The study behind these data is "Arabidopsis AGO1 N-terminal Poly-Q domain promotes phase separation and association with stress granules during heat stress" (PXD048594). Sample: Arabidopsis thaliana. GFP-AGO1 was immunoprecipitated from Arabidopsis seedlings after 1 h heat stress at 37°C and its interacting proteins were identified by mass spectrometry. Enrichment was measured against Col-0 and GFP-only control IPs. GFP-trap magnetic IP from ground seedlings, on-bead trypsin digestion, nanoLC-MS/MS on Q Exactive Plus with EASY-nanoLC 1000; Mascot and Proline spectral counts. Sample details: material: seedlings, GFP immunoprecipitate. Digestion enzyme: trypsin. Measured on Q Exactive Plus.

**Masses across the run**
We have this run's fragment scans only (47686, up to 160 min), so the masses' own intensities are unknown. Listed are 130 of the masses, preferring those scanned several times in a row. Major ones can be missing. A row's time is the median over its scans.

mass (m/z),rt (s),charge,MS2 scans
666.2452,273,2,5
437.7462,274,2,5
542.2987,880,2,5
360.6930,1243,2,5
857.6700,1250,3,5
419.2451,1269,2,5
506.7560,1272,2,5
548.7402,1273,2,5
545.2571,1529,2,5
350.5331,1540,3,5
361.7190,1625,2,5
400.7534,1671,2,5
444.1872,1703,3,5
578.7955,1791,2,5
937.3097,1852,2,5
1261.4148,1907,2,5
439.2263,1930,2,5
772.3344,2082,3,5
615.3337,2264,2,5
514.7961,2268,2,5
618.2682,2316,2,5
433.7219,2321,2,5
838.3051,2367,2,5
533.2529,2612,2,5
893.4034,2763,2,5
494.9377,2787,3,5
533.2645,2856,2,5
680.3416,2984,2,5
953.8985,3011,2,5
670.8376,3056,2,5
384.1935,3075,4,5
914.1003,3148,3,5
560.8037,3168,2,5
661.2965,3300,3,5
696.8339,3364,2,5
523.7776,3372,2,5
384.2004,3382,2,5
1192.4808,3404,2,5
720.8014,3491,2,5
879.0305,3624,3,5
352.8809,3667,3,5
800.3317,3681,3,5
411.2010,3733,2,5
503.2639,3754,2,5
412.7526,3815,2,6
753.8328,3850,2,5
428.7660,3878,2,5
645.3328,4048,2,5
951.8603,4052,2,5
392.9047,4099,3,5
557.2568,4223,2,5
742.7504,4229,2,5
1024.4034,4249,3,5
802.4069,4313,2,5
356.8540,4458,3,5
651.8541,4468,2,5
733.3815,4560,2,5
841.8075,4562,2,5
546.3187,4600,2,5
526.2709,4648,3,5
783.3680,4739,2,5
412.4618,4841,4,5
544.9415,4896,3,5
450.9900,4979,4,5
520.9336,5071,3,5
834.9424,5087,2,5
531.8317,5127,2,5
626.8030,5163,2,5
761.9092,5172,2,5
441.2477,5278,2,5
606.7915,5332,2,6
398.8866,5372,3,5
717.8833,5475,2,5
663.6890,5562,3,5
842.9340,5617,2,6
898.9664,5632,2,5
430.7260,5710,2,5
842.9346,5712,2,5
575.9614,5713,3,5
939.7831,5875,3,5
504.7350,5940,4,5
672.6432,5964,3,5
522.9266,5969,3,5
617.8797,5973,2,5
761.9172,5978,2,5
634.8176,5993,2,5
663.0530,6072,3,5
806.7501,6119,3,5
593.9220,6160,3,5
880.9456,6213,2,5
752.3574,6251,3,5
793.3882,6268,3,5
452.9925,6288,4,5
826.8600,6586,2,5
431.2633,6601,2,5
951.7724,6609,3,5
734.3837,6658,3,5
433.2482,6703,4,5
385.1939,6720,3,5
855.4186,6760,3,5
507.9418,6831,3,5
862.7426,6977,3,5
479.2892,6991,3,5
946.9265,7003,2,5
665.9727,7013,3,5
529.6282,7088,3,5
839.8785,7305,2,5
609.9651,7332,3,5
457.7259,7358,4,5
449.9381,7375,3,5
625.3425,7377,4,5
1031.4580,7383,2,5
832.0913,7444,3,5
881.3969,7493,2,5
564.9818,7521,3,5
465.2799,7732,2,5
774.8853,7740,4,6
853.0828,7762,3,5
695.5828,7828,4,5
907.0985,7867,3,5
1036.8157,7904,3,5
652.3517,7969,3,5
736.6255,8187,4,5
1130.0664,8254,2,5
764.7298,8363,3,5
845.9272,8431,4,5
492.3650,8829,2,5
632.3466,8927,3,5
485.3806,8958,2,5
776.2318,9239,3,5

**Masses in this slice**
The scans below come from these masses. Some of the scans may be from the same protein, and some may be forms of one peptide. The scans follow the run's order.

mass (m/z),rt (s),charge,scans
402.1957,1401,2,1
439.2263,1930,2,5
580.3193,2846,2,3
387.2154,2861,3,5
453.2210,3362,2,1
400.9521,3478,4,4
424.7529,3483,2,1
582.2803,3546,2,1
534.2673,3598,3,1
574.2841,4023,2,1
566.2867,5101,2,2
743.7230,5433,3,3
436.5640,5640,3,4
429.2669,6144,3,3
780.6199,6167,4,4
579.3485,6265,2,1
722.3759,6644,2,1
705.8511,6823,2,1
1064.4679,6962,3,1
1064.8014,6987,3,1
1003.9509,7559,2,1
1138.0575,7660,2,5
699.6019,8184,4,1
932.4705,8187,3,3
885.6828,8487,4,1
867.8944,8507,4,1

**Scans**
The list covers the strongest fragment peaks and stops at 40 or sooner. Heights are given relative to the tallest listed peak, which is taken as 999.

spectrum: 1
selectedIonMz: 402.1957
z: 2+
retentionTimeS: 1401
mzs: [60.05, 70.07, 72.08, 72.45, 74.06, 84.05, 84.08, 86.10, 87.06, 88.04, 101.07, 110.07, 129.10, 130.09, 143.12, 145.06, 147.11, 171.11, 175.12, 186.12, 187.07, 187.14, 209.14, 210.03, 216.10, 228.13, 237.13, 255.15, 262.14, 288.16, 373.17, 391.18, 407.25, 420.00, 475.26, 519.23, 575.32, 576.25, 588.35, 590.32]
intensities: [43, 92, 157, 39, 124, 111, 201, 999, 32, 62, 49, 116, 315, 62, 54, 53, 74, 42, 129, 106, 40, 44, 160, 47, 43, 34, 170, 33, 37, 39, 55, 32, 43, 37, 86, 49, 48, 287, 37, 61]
Marked peaks: 175.12 [y1 +R] | 519.23 [y4 +C(cam)SP] | 576.25 [y5 +G] | 228.13 [b3 +GGI] | 255.15 [y2-NH3] | 87.06 [a2] | 60.05 [immonium S] | 70.07 [immonium P] | 86.10 [immonium L/I]
Rank 1: GGIGC(cam)SPR
Confidence in the match: 90%

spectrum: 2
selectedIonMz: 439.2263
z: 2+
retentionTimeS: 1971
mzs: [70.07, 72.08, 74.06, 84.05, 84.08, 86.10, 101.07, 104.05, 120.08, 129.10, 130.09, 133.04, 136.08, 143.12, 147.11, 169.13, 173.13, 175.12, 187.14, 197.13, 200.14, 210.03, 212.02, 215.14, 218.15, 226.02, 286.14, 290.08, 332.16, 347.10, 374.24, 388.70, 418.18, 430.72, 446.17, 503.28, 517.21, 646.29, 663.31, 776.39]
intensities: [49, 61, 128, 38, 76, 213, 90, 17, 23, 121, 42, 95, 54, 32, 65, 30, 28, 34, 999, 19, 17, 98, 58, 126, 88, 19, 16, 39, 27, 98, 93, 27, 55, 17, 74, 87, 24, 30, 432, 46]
Marked peaks: 147.11 [y1 +K] | 218.15 [y2 +A] | 374.24 [y4 +GV] | 503.28 [y5 +E] | 663.31 [y6 +C(cam)] | 332.16 [y6++] | 776.39 [y7 +L] | 388.70 [y7++] | 215.14 [b2 +TL] | 129.10 [y1-H2O] | 130.09 [y1-NH3] | 200.14 [y2-H2O] | 646.29 [y6-NH3] | 197.13 [b2-H2O] | 74.06 [a1] | 187.14 [a2] | 430.72 [parent-NH3++] | 286.14 [internal EGV] | 290.08 [internal C(cam)E] | 347.10 [internal C(cam)EG] | 446.17 [internal C(cam)EGV] | 72.08 [immonium V] | 84.05 [immonium E-H2O] | 84.08 [immonium K-NH3] | 86.10 [immonium L/I] | 133.04 [immonium C(cam)]
Rank 1: TLC(cam)EGVAK
Confidence in the match: 99%

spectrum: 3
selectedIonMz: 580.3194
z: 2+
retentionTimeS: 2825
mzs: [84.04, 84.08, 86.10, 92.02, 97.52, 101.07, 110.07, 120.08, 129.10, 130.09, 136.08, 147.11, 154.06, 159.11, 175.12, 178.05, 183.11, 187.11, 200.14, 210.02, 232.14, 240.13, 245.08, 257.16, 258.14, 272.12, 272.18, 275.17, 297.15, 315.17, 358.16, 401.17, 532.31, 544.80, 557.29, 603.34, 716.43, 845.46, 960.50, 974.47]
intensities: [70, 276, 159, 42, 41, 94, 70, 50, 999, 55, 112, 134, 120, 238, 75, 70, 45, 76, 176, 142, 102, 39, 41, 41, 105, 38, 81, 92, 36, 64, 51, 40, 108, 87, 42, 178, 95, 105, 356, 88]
Marked peaks: 147.11 [y1 +K] | 275.17 [y2 +Q] | 532.31 [y5 +GSI] | 603.34 [y6 +A] | 716.43 [y7 +L] | 845.46 [y8 +E] | 960.50 [y9 +D] | 544.80 [y10++ +K] | 200.14 [b2 +AK] | 315.17 [b3 +D] | 557.29 [b5 +EL] | 129.10 [y1-H2O] | 130.09 [y1-NH3] | 257.16 [y2-H2O] | 258.14 [y2-NH3] | 183.11 [b2-NH3] | 297.15 [b3-H2O] | 358.16 [internal DEL] | 84.04 [immonium E-H2O] | 84.08 [immonium K-NH3] | 86.10 [immonium L/I] | 101.07 [immonium Q]
Rank 1: AKDELAGSIQK
Confidence in the match: 99%

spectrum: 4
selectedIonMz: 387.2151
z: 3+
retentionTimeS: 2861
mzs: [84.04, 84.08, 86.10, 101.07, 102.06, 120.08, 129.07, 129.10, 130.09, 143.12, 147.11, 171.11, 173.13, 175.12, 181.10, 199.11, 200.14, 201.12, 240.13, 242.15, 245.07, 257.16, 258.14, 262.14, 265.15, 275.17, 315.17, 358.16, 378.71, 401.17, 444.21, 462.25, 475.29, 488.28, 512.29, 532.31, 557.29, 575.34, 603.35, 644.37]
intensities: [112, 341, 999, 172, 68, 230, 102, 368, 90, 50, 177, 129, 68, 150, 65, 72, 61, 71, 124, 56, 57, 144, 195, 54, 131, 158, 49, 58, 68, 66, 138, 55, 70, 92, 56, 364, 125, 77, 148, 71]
Same neutral mass as scan 3, in a different charge state. Shared peaks include scan 3's b2, b3, b5, y1, y2, y5 and y6.
Marked peaks: 147.11 [y1 +K] | 275.17 [y2 +Q] | 475.29 [y4 +SI] | 532.31 [y5 +G] | 603.35 [y6 +A] | 200.14 [b2 +AK] | 315.17 [b3 +D] | 444.21 [b4 +E] | 557.29 [b5 +L] | 129.10 [y1-H2O] | 130.09 [y1-NH3] | 257.16 [y2-H2O] | 258.14 [y2-NH3] | 129.07 [internal AG] | 173.13 [internal SI-CO] | 201.12 [internal SI] | 242.15 [internal IQ] | 245.07 [internal DE] | 358.16 [internal DEL] | 84.04 [immonium E-H2O] | 84.08 [immonium K-NH3] | 86.10 [immonium L/I] | 101.07 [immonium Q] | 102.06 [immonium E]
Rank 1: AKDELAGSIQK
Confidence in the match: 99%

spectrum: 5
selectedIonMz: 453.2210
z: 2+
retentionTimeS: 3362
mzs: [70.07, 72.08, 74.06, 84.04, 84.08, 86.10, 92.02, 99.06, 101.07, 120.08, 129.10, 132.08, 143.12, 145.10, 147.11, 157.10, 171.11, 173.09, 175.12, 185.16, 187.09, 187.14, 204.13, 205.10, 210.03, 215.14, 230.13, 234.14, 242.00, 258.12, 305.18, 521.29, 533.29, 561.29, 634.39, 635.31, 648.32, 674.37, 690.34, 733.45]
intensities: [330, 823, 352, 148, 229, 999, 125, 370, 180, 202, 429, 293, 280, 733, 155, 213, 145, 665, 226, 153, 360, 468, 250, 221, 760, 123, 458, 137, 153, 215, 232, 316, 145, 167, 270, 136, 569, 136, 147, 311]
Marked peaks: 147.11 [y1 +K] | 204.13 [y2 +G] | 305.18 [y3 +T] | 533.29 [y5 +VE] | 648.32 [y6 +D] | 258.12 [b2 +AW] | 129.10 [y1-H2O] | 230.13 [a2] | 72.08 [immonium V] | 74.06 [immonium T] | 84.04 [immonium E-H2O] | 84.08 [immonium K-NH3]
Rank 1: AWDVETGK
Confidence in the match: 99%

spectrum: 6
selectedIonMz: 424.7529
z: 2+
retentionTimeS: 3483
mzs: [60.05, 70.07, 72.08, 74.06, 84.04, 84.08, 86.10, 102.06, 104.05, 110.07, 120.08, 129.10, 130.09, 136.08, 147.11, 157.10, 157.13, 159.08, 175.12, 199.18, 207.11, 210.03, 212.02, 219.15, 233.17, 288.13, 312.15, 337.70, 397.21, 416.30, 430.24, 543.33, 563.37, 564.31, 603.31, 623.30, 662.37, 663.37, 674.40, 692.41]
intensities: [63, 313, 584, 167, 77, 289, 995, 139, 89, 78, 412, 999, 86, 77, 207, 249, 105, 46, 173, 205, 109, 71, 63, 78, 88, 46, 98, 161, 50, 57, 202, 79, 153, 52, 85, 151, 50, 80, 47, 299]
Marked peaks: 147.11 [y1 +K] | 416.30 [y3 +IR] | 563.37 [y4 +F] | 692.41 [y5 +E] | 157.10 [b2 +GV] | 130.09 [y1-NH3] | 674.40 [y5-H2O] | 337.70 [y5-H2O++] | 129.10 [a2] | 72.08 [immonium V] | 84.04 [immonium E-H2O] | 84.08 [immonium K-NH3] | 86.10 [immonium L/I] | 102.06 [immonium E] | 120.08 [immonium F]
Rank 1: GVEFIRK
Confidence in the match: 95%

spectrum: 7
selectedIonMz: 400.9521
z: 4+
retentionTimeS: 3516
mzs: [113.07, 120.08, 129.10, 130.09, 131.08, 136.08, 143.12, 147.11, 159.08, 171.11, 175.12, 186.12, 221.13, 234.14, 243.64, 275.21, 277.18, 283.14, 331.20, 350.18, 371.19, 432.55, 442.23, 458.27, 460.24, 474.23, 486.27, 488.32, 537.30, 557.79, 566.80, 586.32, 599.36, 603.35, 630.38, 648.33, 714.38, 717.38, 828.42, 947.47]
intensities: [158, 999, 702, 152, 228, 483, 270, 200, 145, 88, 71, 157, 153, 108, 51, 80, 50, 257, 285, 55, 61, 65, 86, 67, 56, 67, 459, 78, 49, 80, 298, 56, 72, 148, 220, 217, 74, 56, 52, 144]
Marked peaks: 147.11 [y1 +K] | 234.14 [y2 +S] | 331.20 [y3 +P] | 460.24 [y4 +E] | 717.38 [y6 +EK] | 947.47 [y8 +TE] | 474.23 [y8++] | 566.80 [y10++ +GK] | 648.33 [y11++ +Y] | 432.55 [y11+++] | 159.08 [b2 +GT] | 129.10 [y1-H2O] | 130.09 [y1-NH3] | 442.23 [y4-H2O] | 350.18 [y6-H2O++] | 557.79 [y10-H2O++] | 131.08 [a2] | 186.12 [internal GK] | 120.08 [immonium F] | 136.08 [immonium Y]
Rank 1: GTFYGKTEEKEPSK
Confidence in the match: 99%
Apparently also in the isolation window: LRSEIDNVKK (3+), giving 275.21 [y2] | 486.27 [b4] | 488.32 [y4] | 599.36 [b5] | 603.35 [y5] | 714.38 [b6] | 828.42 [b7]

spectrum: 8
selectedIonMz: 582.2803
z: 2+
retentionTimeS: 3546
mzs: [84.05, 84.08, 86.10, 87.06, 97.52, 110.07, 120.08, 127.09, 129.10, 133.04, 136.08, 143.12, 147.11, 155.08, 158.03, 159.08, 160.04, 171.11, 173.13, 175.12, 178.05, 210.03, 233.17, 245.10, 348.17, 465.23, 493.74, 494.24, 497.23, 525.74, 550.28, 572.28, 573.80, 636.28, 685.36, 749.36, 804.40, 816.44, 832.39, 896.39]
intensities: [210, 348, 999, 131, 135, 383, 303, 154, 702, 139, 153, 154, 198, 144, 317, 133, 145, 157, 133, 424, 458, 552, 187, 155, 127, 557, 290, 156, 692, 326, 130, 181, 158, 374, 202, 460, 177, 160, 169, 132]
Marked peaks: 175.12 [y1 +R] | 636.28 [y5] | 749.36 [y6 +L] | 896.39 [y7 +M(ox)] | 497.23 [y8++ +P] | 525.74 [y9++ +G] | 171.11 [b2 +IG] | 572.28 [y5-CH4SO] | 465.23 [y8-CH4SO++] | 493.74 [y9-CH4SO++] | 143.12 [a2] | 550.28 [parent-CH4SO++] | 84.05 [immonium E-H2O] | 86.10 [immonium L/I] | 87.06 [immonium N]
Rank 1: IGPM(ox)LNEM(ox)AR
Confidence in the match: 99%

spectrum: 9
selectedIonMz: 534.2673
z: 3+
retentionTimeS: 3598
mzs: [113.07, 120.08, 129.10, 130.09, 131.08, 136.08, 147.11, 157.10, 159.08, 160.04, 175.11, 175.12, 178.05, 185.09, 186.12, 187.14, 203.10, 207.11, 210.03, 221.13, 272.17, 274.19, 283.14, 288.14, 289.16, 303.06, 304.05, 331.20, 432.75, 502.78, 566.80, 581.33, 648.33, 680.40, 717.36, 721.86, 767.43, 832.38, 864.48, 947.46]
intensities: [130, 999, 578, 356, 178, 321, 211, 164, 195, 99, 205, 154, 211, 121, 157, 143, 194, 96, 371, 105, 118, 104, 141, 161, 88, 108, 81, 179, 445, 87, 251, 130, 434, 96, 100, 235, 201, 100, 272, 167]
The same neutral mass as scan 7, at another charge. Recurring here: scan 7's b2, y1, y3, y8, y10++ and y11++.
Marked peaks: 147.11 [y1 +K] | 331.20 [y3 +PS] | 947.46 [y8] | 566.80 [y10++ +GK] | 648.33 [y11++ +Y] | 721.86 [y12++ +F] | 159.08 [b2 +GT] | 129.10 [y1-H2O] | 130.09 [y1-NH3] | 157.10 [y3-H2O++] | 288.14 [b3-H2O] | 131.08 [a2] | 185.09 [internal PS] | 186.12 [internal GK] | 120.08 [immonium F] | 136.08 [immonium Y]
Rank 1: GTFYGKTEEKEPSK
Confidence in the match: 99%

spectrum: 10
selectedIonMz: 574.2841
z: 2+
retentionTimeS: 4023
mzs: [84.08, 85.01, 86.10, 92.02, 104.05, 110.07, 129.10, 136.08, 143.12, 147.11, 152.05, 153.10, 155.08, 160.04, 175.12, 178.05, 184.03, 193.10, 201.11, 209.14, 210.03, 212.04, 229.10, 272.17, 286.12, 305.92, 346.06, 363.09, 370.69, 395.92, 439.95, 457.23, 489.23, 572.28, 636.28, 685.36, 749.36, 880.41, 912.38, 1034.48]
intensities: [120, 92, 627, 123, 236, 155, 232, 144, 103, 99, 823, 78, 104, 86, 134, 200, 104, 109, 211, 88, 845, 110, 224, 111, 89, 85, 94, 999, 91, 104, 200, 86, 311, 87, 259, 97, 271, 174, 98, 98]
Compared with scan 8, this peptide measures about 15.99 Da lighter. The peaks in common include that scan's y1, y5 and y6. Shifted by that mass, divided by the ion's charge: that scan's y7 to 880.41, y8++ to 489.23.
Marked peaks: 175.12 [y1 +R] | 636.28 [y5] | 749.36 [y6 +L] | 880.41 [y7 +M] | 489.23 [y8++ +P] | 1034.48 [y9 +G] | 572.28 [y5-CH4SO] | 685.36 [y6-CH4SO] | 457.23 [y8-CH4SO++] | 153.10 [b2-H2O] | 143.12 [a2] | 286.12 [internal GPM] | 86.10 [immonium L/I] | 104.05 [immonium M]
Rank 1: IGPMLNEM(ox)AR
Confidence in the match: 99%

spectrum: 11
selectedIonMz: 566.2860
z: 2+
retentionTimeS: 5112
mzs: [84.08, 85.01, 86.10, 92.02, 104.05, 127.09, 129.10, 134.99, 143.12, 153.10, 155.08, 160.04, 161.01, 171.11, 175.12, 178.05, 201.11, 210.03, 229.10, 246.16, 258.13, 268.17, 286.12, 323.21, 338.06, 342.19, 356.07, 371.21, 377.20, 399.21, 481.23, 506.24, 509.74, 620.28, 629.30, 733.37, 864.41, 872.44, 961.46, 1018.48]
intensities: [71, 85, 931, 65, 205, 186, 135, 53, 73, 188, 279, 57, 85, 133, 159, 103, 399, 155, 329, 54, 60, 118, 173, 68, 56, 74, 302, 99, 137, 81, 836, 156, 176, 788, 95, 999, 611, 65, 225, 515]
Compared with scan 10, this peptide measures about 16.00 Da lighter. Shared peaks include that scan's y1. Moved by the same mass, divided by the ion's charge: that scan's y5 to 620.28, y6 to 733.37, y7 to 864.41, y8++ to 481.23, y9 to 1018.48.
Marked peaks: 175.12 [y1 +R] | 246.16 [y2 +A] | 377.20 [y3 +M] | 506.24 [y4 +E] | 620.28 [y5 +N] | 733.37 [y6 +L] | 864.41 [y7 +M] | 961.46 [y8 +P] | 481.23 [y8++] | 1018.48 [y9 +G] | 509.74 [y9++] | 171.11 [b2 +IG] | 268.17 [b3 +P] | 399.21 [b4 +M] | 153.10 [b2-H2O] | 143.12 [a2] | 371.21 [a4] | 127.09 [internal GP-CO] | 155.08 [internal GP] | 201.11 [internal PM-CO] | 229.10 [internal PM] | 286.12 [internal GPM] | 342.19 [internal PML] | 86.10 [immonium L/I] | 104.05 [immonium M]
Rank 1: IGPMLNEMAR
Confidence in the match: 99%

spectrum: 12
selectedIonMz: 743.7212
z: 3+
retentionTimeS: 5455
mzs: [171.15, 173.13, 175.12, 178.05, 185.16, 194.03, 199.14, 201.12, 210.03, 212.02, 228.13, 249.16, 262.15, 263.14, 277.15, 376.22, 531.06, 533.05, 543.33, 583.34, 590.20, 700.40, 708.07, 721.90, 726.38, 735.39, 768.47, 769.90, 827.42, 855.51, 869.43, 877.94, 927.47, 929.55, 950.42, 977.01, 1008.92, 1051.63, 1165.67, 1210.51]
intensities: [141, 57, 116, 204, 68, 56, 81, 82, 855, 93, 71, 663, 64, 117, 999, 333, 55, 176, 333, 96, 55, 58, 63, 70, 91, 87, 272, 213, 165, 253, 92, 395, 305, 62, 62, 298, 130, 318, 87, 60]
Marked peaks: 175.12 [y1 +R] | 543.33 [y5] | 768.47 [y7 +PK] | 855.51 [y8 +S] | 1051.63 [y10 +PV] | 1165.67 [y11 +N] | 583.34 [y11++] | 726.38 [y14++ +GND] | 769.90 [y15++ +S] | 827.42 [y16++ +D] | 877.94 [y17++ +T] | 927.47 [y18++ +V] | 977.01 [y19++ +V] | 277.15 [b2 +IY] | 376.22 [b3 +V] | 869.43 [y17-NH3++] | 249.16 [a2] | 171.15 [internal VV-CO] | 173.13 [internal VT-CO] | 199.14 [internal VV] | 201.12 [internal VT] | 263.14 [internal YV]
Rank 1: IYVVTDSGNDNPVSPKPGTLR
Confidence in the match: 99%

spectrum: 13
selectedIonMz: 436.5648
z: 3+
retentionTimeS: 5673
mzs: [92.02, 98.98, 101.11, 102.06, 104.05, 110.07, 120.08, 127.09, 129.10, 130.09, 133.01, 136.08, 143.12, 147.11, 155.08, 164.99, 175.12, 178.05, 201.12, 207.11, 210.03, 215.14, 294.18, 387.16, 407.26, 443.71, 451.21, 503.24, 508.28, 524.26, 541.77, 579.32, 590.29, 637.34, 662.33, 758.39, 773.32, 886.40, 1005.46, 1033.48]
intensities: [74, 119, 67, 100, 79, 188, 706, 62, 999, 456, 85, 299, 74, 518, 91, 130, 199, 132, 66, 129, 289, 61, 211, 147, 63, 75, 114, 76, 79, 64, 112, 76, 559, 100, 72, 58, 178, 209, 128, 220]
Marked peaks: 147.11 [y1 +K] | 294.18 [y2 +F] | 407.26 [y3 +L] | 541.77 [y9++] | 590.29 [y10++ +P] | 451.21 [b8++] | 129.10 [y1-H2O] | 130.09 [y1-NH3] | 101.11 [a1] | 387.16 [internal RDD] | 104.05 [immonium M] | 120.08 [immonium F]
Rank 1: KPGMTRDDLFK
Confidence in the match: 99%

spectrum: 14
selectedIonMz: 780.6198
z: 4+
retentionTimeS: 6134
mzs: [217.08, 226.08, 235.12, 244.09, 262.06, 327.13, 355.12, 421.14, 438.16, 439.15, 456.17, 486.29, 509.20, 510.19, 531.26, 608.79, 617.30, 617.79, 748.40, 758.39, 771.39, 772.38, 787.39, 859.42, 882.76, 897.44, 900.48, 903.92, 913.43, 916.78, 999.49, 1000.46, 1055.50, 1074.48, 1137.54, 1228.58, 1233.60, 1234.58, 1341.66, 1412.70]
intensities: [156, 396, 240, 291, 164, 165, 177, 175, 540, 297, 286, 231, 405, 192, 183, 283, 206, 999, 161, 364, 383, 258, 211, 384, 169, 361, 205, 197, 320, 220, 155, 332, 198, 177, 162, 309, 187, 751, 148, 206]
Marked peaks: 913.43 [y10] | 1000.46 [y11 +S] | 1137.54 [y12 +H] | 1234.58 [y13 +P] | 617.79 [y13++] | 882.76 [y26+++] | 244.09 [b2 +EN] | 1055.50 [b10] | 608.79 [y13-H2O++] | 226.08 [b2-H2O] | 355.12 [b3-H2O] | 456.17 [b4-H2O] | 327.13 [internal GPN(deam)G]
Rank 1: ENETALSGPRPMEWSTVPHSASQGPGPN(deam)GK
Confidence in the match: 50%

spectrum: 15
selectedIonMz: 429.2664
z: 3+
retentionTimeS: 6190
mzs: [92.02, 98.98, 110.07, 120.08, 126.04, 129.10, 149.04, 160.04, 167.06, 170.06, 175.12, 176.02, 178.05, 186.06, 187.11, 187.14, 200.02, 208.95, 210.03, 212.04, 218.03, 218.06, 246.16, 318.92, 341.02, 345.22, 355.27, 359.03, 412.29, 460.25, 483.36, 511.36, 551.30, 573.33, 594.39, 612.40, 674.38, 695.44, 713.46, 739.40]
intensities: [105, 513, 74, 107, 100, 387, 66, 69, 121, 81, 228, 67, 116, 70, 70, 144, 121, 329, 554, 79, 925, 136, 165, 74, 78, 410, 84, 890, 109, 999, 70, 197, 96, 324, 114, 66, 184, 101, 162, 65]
Marked peaks: 175.12 [y1 +R] | 246.16 [y2 +A] | 345.22 [y3 +V] | 460.25 [y4 +D] | 573.33 [y5 +L] | 674.38 [y6 +T] | 355.27 [b3 +KLL] | 412.29 [b4 +G] | 511.36 [b5 +V] | 612.40 [b6 +T] | 713.46 [b7 +T] | 594.39 [b6-H2O] | 695.44 [b7-H2O] | 483.36 [a5]
Rank 1: KLLGVTTLDVAR
Confidence in the match: 99%

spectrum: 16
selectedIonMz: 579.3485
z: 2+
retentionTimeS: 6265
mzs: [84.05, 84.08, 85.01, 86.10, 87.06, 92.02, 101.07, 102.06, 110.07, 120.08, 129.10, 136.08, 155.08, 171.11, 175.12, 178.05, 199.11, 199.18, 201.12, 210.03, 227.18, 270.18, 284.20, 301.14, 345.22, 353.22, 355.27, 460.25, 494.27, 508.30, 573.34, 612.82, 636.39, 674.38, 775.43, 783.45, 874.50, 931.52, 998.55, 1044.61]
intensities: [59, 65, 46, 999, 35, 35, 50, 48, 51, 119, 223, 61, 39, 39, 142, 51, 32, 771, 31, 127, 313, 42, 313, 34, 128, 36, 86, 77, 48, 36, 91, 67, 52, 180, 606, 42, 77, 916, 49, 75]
Relative to scan 15, this peptide measures about 128.09 Da lighter. The peaks in common include scan 15's y1, y3, y4, y5 and y6. Moved by the same mass: that scan's b3 to 227.18 (b2 here), b4 to 284.20 (b3 here).
Marked peaks: 175.12 [y1 +R] | 345.22 [y3 +VA] | 460.25 [y4 +D] | 573.34 [y5 +L] | 674.38 [y6 +T] | 775.43 [y7 +T] | 874.50 [y8 +V] | 931.52 [y9 +G] | 1044.61 [y10 +L] | 227.18 [b2 +LL] | 284.20 [b3 +G] | 199.18 [a2] | 171.11 [internal LG] | 201.12 [internal VT] | 270.18 [internal LGV] | 86.10 [immonium L/I]
Rank 1: LLGVTTLDVAR
Confidence in the match: 99%

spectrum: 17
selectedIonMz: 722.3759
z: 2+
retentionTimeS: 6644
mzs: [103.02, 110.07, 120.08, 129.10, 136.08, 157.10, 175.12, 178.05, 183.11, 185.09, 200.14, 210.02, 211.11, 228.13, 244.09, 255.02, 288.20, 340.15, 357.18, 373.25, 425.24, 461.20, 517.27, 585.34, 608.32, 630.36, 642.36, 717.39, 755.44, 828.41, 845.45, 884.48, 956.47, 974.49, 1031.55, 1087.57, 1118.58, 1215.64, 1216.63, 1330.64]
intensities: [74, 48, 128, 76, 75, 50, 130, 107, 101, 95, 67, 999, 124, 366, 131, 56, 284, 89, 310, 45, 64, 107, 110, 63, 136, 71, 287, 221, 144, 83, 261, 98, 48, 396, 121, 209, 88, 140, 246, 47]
Marked peaks: 175.12 [y1 +R] | 288.20 [y2 +L] | 517.27 [y4 +ND] | 630.36 [y5 +I] | 717.39 [y6 +S] | 845.45 [y7 +Q] | 974.49 [y8 +E] | 1087.57 [y9 +L] | 228.13 [b2 +IN] | 357.18 [b3 +E] | 828.41 [y7-NH3] | 956.47 [y8-H2O] | 211.11 [b2-NH3] | 340.15 [b3-NH3] | 200.14 [a2] | 244.09 [internal NE]
Rank 1: INELEQSINDLR
Confidence in the match: 99%

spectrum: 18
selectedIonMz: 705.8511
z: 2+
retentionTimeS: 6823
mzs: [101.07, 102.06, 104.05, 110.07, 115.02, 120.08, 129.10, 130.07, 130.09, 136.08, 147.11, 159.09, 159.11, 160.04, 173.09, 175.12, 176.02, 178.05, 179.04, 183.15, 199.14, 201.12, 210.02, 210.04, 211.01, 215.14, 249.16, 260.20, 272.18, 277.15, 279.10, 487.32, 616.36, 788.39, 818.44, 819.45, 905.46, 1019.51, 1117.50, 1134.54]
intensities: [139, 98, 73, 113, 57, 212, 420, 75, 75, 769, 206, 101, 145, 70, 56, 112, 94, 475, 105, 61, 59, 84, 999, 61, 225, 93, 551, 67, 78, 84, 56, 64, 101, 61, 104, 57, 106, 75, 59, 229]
Marked peaks: 147.11 [y1 +K] | 260.20 [y2 +L] | 487.32 [y4 +NL] | 616.36 [y5 +E] | 818.44 [y7 +AM] | 905.46 [y8 +S] | 1019.51 [y9 +N] | 1134.54 [y10 +D] | 277.15 [b2 +LY] | 129.10 [y1-H2O] | 130.09 [y1-NH3] | 1117.50 [y10-NH3] | 249.16 [a2] | 102.06 [immonium E] | 104.05 [immonium M] | 136.08 [immonium Y]
Rank 1: LYDNSAMENLLK
Confidence in the match: 99%

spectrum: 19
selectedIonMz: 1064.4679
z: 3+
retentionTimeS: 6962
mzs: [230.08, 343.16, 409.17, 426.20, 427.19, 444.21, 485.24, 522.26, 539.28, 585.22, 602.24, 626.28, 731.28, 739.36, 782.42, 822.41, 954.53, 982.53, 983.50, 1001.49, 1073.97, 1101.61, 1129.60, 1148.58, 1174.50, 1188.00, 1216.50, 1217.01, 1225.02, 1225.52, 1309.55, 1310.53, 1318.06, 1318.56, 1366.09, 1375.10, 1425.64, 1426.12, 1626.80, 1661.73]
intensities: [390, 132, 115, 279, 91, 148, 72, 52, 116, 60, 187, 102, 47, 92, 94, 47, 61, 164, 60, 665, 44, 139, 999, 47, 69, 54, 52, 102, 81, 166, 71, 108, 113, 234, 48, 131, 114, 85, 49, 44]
Marked peaks: 602.24 [y5] | 731.28 [y6 +E] | 1174.50 [y21++] | 1225.02 [y22++ +T] | 1318.06 [y23++ +W] | 230.08 [b2 +DN] | 343.16 [b3 +L] | 444.21 [b4 +T] | 585.22 [y5-NH3] | 1216.50 [y22-NH3++] | 1309.55 [y23-NH3++] | 1366.09 [y24-NH3++] | 426.20 [b4-H2O] | 539.28 [b5-H2O] | 1217.01 [y22-NH3++ iso1] | 1225.52 [y22++ iso1] | 1318.56 [y23++ iso1]
Rank 1: DNLTLWTSDLNEEGDERTKGADEPQDEN
Confidence in the match: 90%

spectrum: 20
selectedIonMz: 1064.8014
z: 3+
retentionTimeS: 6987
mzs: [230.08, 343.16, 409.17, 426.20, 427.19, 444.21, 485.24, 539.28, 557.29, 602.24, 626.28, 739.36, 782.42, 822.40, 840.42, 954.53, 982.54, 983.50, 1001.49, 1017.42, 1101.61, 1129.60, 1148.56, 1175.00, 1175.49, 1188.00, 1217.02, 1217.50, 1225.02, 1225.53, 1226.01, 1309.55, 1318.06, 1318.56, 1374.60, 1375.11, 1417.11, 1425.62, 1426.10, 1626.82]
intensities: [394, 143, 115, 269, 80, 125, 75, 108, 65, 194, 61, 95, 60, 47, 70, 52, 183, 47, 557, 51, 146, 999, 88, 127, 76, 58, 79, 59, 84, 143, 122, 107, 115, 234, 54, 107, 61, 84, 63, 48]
Marked peaks: 602.24 [y5] | 1225.02 [y22++] | 1318.06 [y23++ +W] | 1374.60 [y24++ +L] | 230.08 [b2 +DN] | 343.16 [b3 +L] | 444.21 [b4 +T] | 557.29 [b5 +L] | 1309.55 [y23-NH3++] | 426.20 [b4-H2O] | 539.28 [b5-H2O] | 1225.53 [y22++ iso1] | 1318.56 [y23++ iso1] | 1375.11 [y24++ iso1]
Rank 1: DNLTLWTSDLNEEGDERTKGADEPQDEN isolated at M+1
Confidence in the match: 30%
Alternatives: DNLTLWTSDLN(deam)EEGDERTKGADEPQDEN (confidence 25%)
The 1 Da shift has two readings: isotope or deamidation.

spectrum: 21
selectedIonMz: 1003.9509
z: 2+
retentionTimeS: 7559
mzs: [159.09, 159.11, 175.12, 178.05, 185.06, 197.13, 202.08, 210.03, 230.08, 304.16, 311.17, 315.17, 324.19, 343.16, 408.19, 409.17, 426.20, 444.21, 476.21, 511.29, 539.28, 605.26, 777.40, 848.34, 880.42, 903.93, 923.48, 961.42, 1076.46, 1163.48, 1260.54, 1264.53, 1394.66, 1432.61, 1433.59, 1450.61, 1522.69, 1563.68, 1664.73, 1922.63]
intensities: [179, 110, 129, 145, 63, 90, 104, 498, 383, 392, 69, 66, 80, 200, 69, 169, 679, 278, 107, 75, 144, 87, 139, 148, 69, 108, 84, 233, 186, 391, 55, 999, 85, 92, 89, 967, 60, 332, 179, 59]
Against scan 19, the neutral mass is about 1184.49 Da lighter. The peaks in common include that scan's b2, b3 and b4.
Marked peaks: 175.12 [y1 +R] | 304.16 [y2 +E] | 476.21 [y4 +GD] | 605.26 [y5 +E] | 848.34 [y7 +NE] | 961.42 [y8 +L] | 1076.46 [y9 +D] | 1163.48 [y10 +S] | 1264.53 [y11 +T] | 1450.61 [y12 +W] | 1563.68 [y13 +L] | 1664.73 [y14 +T] | 230.08 [b2 +DN] | 343.16 [b3 +L] | 444.21 [b4 +T] | 1432.61 [y12-H2O] | 1433.59 [y12-NH3] | 880.42 [y15-H2O++] | 426.20 [b4-H2O] | 539.28 [b5-H2O] | 202.08 [a2] | 315.17 [a3] | 159.09 [immonium W]
Rank 1: DNLTLWTSDLNEEGDER
Confidence in the match: 99%

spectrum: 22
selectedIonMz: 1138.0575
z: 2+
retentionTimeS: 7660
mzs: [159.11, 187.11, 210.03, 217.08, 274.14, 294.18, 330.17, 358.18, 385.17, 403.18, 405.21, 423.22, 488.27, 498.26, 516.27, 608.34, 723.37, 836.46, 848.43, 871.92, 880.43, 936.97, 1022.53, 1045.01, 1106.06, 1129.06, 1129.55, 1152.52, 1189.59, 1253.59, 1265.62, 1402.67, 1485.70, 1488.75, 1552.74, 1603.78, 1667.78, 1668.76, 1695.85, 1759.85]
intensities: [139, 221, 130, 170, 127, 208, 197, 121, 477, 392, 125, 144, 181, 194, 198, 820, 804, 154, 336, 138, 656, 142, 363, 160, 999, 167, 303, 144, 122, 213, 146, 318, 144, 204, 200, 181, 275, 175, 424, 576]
Marked peaks: no assignments
Rank 1: no reliable match

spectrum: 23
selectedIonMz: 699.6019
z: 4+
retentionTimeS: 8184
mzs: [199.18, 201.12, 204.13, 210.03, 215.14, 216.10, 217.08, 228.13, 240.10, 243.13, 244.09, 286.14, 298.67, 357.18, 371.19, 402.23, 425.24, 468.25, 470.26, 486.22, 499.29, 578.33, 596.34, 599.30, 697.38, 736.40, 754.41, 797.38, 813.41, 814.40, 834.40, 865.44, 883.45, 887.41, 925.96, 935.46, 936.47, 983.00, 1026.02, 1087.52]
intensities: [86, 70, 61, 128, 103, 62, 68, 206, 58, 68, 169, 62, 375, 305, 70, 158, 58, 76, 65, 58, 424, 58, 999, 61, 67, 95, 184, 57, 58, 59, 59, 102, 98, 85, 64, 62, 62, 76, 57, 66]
Marked peaks: 402.23 [y4] | 499.29 [y5 +P] | 596.34 [y6 +P] | 298.67 [y6++] | 697.38 [y7 +T] | 754.41 [y8 +G] | 883.45 [y9 +E] | 228.13 [b2 +IN] | 357.18 [b3 +E] | 470.26 [b4 +L] | 599.30 [b5 +E] | 813.41 [b14++] | 578.33 [y6-H2O] | 736.40 [y8-H2O] | 865.44 [y9-H2O] | 925.96 [y18-H2O++] | 983.00 [y19-NH3++] | 1026.02 [y20-H2O++] | 201.12 [internal SI] | 215.14 [internal EL-CO] | 216.10 [internal QS] | 243.13 [internal EL] | 244.09 [internal NE] | 286.14 [internal GVE] | 371.19 [internal LEQ] | 486.22 [internal NELE]
Rank 1: INELEQSINDLRAEMGVEGTPPPASK
Confidence in the match: 90%

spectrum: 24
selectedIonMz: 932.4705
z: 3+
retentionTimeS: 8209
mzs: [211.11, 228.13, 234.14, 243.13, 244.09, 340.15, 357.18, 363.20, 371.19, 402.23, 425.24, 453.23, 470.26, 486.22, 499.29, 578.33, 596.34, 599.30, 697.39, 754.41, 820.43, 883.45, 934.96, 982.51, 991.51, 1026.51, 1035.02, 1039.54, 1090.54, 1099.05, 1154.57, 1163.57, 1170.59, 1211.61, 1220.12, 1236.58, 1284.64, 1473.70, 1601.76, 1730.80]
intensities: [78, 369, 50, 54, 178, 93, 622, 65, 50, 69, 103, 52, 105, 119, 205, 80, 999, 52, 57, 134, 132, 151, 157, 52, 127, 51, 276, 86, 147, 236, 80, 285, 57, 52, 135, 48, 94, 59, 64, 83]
The same neutral mass as scan 23, in a different charge state and at about the same time. Shared peaks include that scan's b4, b5, y4, y5, y6, y7, y8 and y9.
Marked peaks: 234.14 [y2 +SK] | 402.23 [y4 +PA] | 499.29 [y5 +P] | 596.34 [y6 +P] | 697.39 [y7 +T] | 754.41 [y8 +G] | 883.45 [y9 +E] | 982.51 [y10 +V] | 1039.54 [y11 +G] | 1170.59 [y12 +M] | 820.43 [y16++] | 934.96 [y18++ +ND] | 991.51 [y19++ +I] | 1035.02 [y20++ +S] | 1099.05 [y21++ +Q] | 1163.57 [y22++ +E] | 1220.12 [y23++ +L] | 1284.64 [y24++ +E] | 228.13 [b2 +IN] | 357.18 [b3 +E] | 470.26 [b4 +L] | 599.30 [b5 +E] | 578.33 [y6-H2O] | 1026.51 [y20-NH3++] | 1090.54 [y21-NH3++] | 1154.57 [y22-H2O++] | 1211.61 [y23-NH3++] | 211.11 [b2-NH3] | 340.15 [b3-NH3] | 453.23 [b4-NH3] | 243.13 [internal EL] | 244.09 [internal NE] | 363.20 [internal PPPA] | 371.19 [internal LEQ] | 486.22 [internal NELE]
Rank 1: INELEQSINDLRAEMGVEGTPPPASK
Confidence in the match: 99%

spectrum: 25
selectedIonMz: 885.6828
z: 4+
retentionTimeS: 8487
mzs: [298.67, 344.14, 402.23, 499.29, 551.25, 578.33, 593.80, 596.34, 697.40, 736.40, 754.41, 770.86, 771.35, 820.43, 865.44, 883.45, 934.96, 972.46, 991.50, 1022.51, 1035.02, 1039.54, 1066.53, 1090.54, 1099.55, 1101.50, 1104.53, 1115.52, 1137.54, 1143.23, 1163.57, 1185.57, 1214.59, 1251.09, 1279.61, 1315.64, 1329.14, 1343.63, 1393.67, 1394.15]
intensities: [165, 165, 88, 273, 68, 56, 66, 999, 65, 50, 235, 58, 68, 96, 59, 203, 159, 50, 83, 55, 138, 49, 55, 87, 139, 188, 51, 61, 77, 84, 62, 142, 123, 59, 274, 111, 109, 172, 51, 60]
Against scan 24, this peptide measures about 744.31 Da heavier. Recurring here: that scan's y8, y9, y11, y16++, y18++, y19++, y20++ and y22++. Moved by the same mass: scan 24's b2 to 972.46 (b9 here), b3 to 1101.50 (b10 here), b4 to 1214.59 (b11 here), b5 to 1343.63 (b12 here).
Marked peaks: 402.23 [y4] | 499.29 [y5 +P] | 596.34 [y6 +P] | 298.67 [y6++] | 754.41 [y8 +GT] | 883.45 [y9 +E] | 1039.54 [y11 +GV] | 820.43 [y16++] | 934.96 [y18++ +ND] | 991.50 [y19++ +I] | 1035.02 [y20++ +S] | 1163.57 [y22++ +EQ] | 1022.51 [y29+++] | 1104.53 [y31+++ +DM] | 344.14 [b3 +IDD] | 972.46 [b9] | 1101.50 [b10 +E] | 551.25 [b10++] | 1214.59 [b11 +L] | 1343.63 [b12 +E] | 1185.57 [b21++] | 1251.09 [b22++ +M] | 1279.61 [b23++ +G] | 1329.14 [b24++ +V] | 1393.67 [b25++ +E] | 578.33 [y6-H2O] | 736.40 [y8-H2O] | 865.44 [y9-H2O] | 1090.54 [y21-NH3++] | 770.86 [b14-H2O++] | 771.35 [b14-NH3++] | 1315.64 [a12]
Rank 1: IDDMGGRINELEQSINDLRAEMGVEGTPPPASK
Confidence in the match: 99%

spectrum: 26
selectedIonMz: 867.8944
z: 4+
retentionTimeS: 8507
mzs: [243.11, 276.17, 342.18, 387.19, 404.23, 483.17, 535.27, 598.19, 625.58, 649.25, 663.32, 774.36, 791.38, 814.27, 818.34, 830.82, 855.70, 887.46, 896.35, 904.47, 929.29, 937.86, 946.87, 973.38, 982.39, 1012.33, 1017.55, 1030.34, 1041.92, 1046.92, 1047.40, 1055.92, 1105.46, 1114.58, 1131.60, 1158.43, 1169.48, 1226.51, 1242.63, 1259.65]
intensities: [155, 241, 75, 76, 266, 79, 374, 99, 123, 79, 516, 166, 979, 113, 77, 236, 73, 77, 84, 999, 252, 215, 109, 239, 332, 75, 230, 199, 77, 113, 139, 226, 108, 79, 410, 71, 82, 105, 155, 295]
Marked peaks: 276.17 [y2 +TR] | 404.23 [y3 +Q] | 535.27 [y4 +M] | 663.32 [y5 +Q] | 791.38 [y6 +Q] | 904.47 [y7 +L] | 1017.55 [y8 +L] | 1131.60 [y9 +N] | 1259.65 [y10 +Q] | 483.17 [b4] | 598.19 [b5 +D] | 814.27 [b7 +SE] | 929.29 [b8 +D] | 1030.34 [b9 +T] | 1158.43 [b10 +K] | 830.82 [b15++] | 896.35 [b16++ +M] | 946.87 [b17++ +T] | 982.39 [b18++ +A] | 1055.92 [b19++ +F] | 1105.46 [b20++ +V] | 1169.48 [b21++ +Q] | 1226.51 [b22++ +N] | 855.70 [b23+++ +L] | 774.36 [y6-NH3] | 387.19 [y6-H2O++] | 1242.63 [y10-NH3] | 1012.33 [b9-H2O] | 937.86 [b17-H2O++] | 973.38 [b18-H2O++] | 1046.92 [b19-H2O++] | 1047.40 [b19-NH3++] | 243.11 [internal QN] | 342.18 [internal VQN]
Rank 1: (ac)-MDGHDSEDTKQSTADMTAFVQNLLQQMQTR
Confidence in the match: 99%

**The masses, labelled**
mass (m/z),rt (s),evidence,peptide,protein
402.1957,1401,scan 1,GGIGC(cam)SPR,GDH2
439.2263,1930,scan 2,TLC(cam)EGVAK,PMDH2
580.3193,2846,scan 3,AKDELAGSIQK,PMDH2
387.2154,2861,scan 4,AKDELAGSIQK,PMDH2
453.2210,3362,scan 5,AWDVETGK,At2g43770 (O22826)
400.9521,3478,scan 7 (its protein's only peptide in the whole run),GTFYGKTEEKEPSK,"Ribulose bisphosphate carboxylase/oxygenase activase, chloroplastic (A0A178VW63) (rests on one peptide)"
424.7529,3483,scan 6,GVEFIRK,PMDH2
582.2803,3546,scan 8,IGPM(ox)LNEM(ox)AR,GLL22
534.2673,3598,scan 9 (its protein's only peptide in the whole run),GTFYGKTEEKEPSK,"Ribulose bisphosphate carboxylase/oxygenase activase, chloroplastic (A0A178VW63) (rests on one peptide)"
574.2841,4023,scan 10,IGPMLNEM(ox)AR,GLL22
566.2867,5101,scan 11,IGPMLNEMAR,GLL22
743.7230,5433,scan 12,IYVVTDSGNDNPVSPKPGTLR,At4g24780
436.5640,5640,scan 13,KPGMTRDDLFK,PMDH2
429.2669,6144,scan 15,KLLGVTTLDVAR,PMDH2
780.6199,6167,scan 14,ENETALSGPRPMEWSTVPHSASQGPGPN(deam)GK (only a guess),"At2g43770 (O22826), if the peptide is right"
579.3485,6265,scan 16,LLGVTTLDVAR,PMDH2
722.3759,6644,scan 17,INELEQSINDLR,HSBP
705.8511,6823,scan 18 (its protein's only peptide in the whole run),LYDNSAMENLLK,F20D10.340 (rests on one peptide)
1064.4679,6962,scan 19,DNLTLWTSDLNEEGDERTKGADEPQDEN,GRF10
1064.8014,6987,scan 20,DNLTLWTSDLNEEGDERTKGADEPQDEN isolated at M+1 (only a guess),"GRF10, if the peptide is right"
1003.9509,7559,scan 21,DNLTLWTSDLNEEGDER,GRF10
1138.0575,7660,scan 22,no label,-
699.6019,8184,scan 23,INELEQSINDLRAEMGVEGTPPPASK,HSBP
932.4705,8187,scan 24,INELEQSINDLRAEMGVEGTPPPASK,HSBP
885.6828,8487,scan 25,IDDMGGRINELEQSINDLRAEMGVEGTPPPASK,HSBP
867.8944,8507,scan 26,(ac)-MDGHDSEDTKQSTADMTAFVQNLLQQMQTR,HSBP

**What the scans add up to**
- Scans 2, 3, 4, 6, 13, 15 and 16: 6 peptides of Malate dehydrogenase 2, peroxisomal (PMDH2, Q9ZP05). These scans cover residues 123-133, 141-148, 183-194 and 337-354 of its 354 residues.
- Scans 17, 23, 24, 25 and 26: 4 peptides of Heat shock factor-binding protein (HSBP, Q8GW48). These scans cover residues 1-30 and 42-74 of its 86 residues.
- Scans 19 and 21: 2 peptides of 14-3-3-like protein GF14 epsilon (GRF10, P48347). These scans cover residues 227-254 of its 254 residues. Scan 20 may belong here too.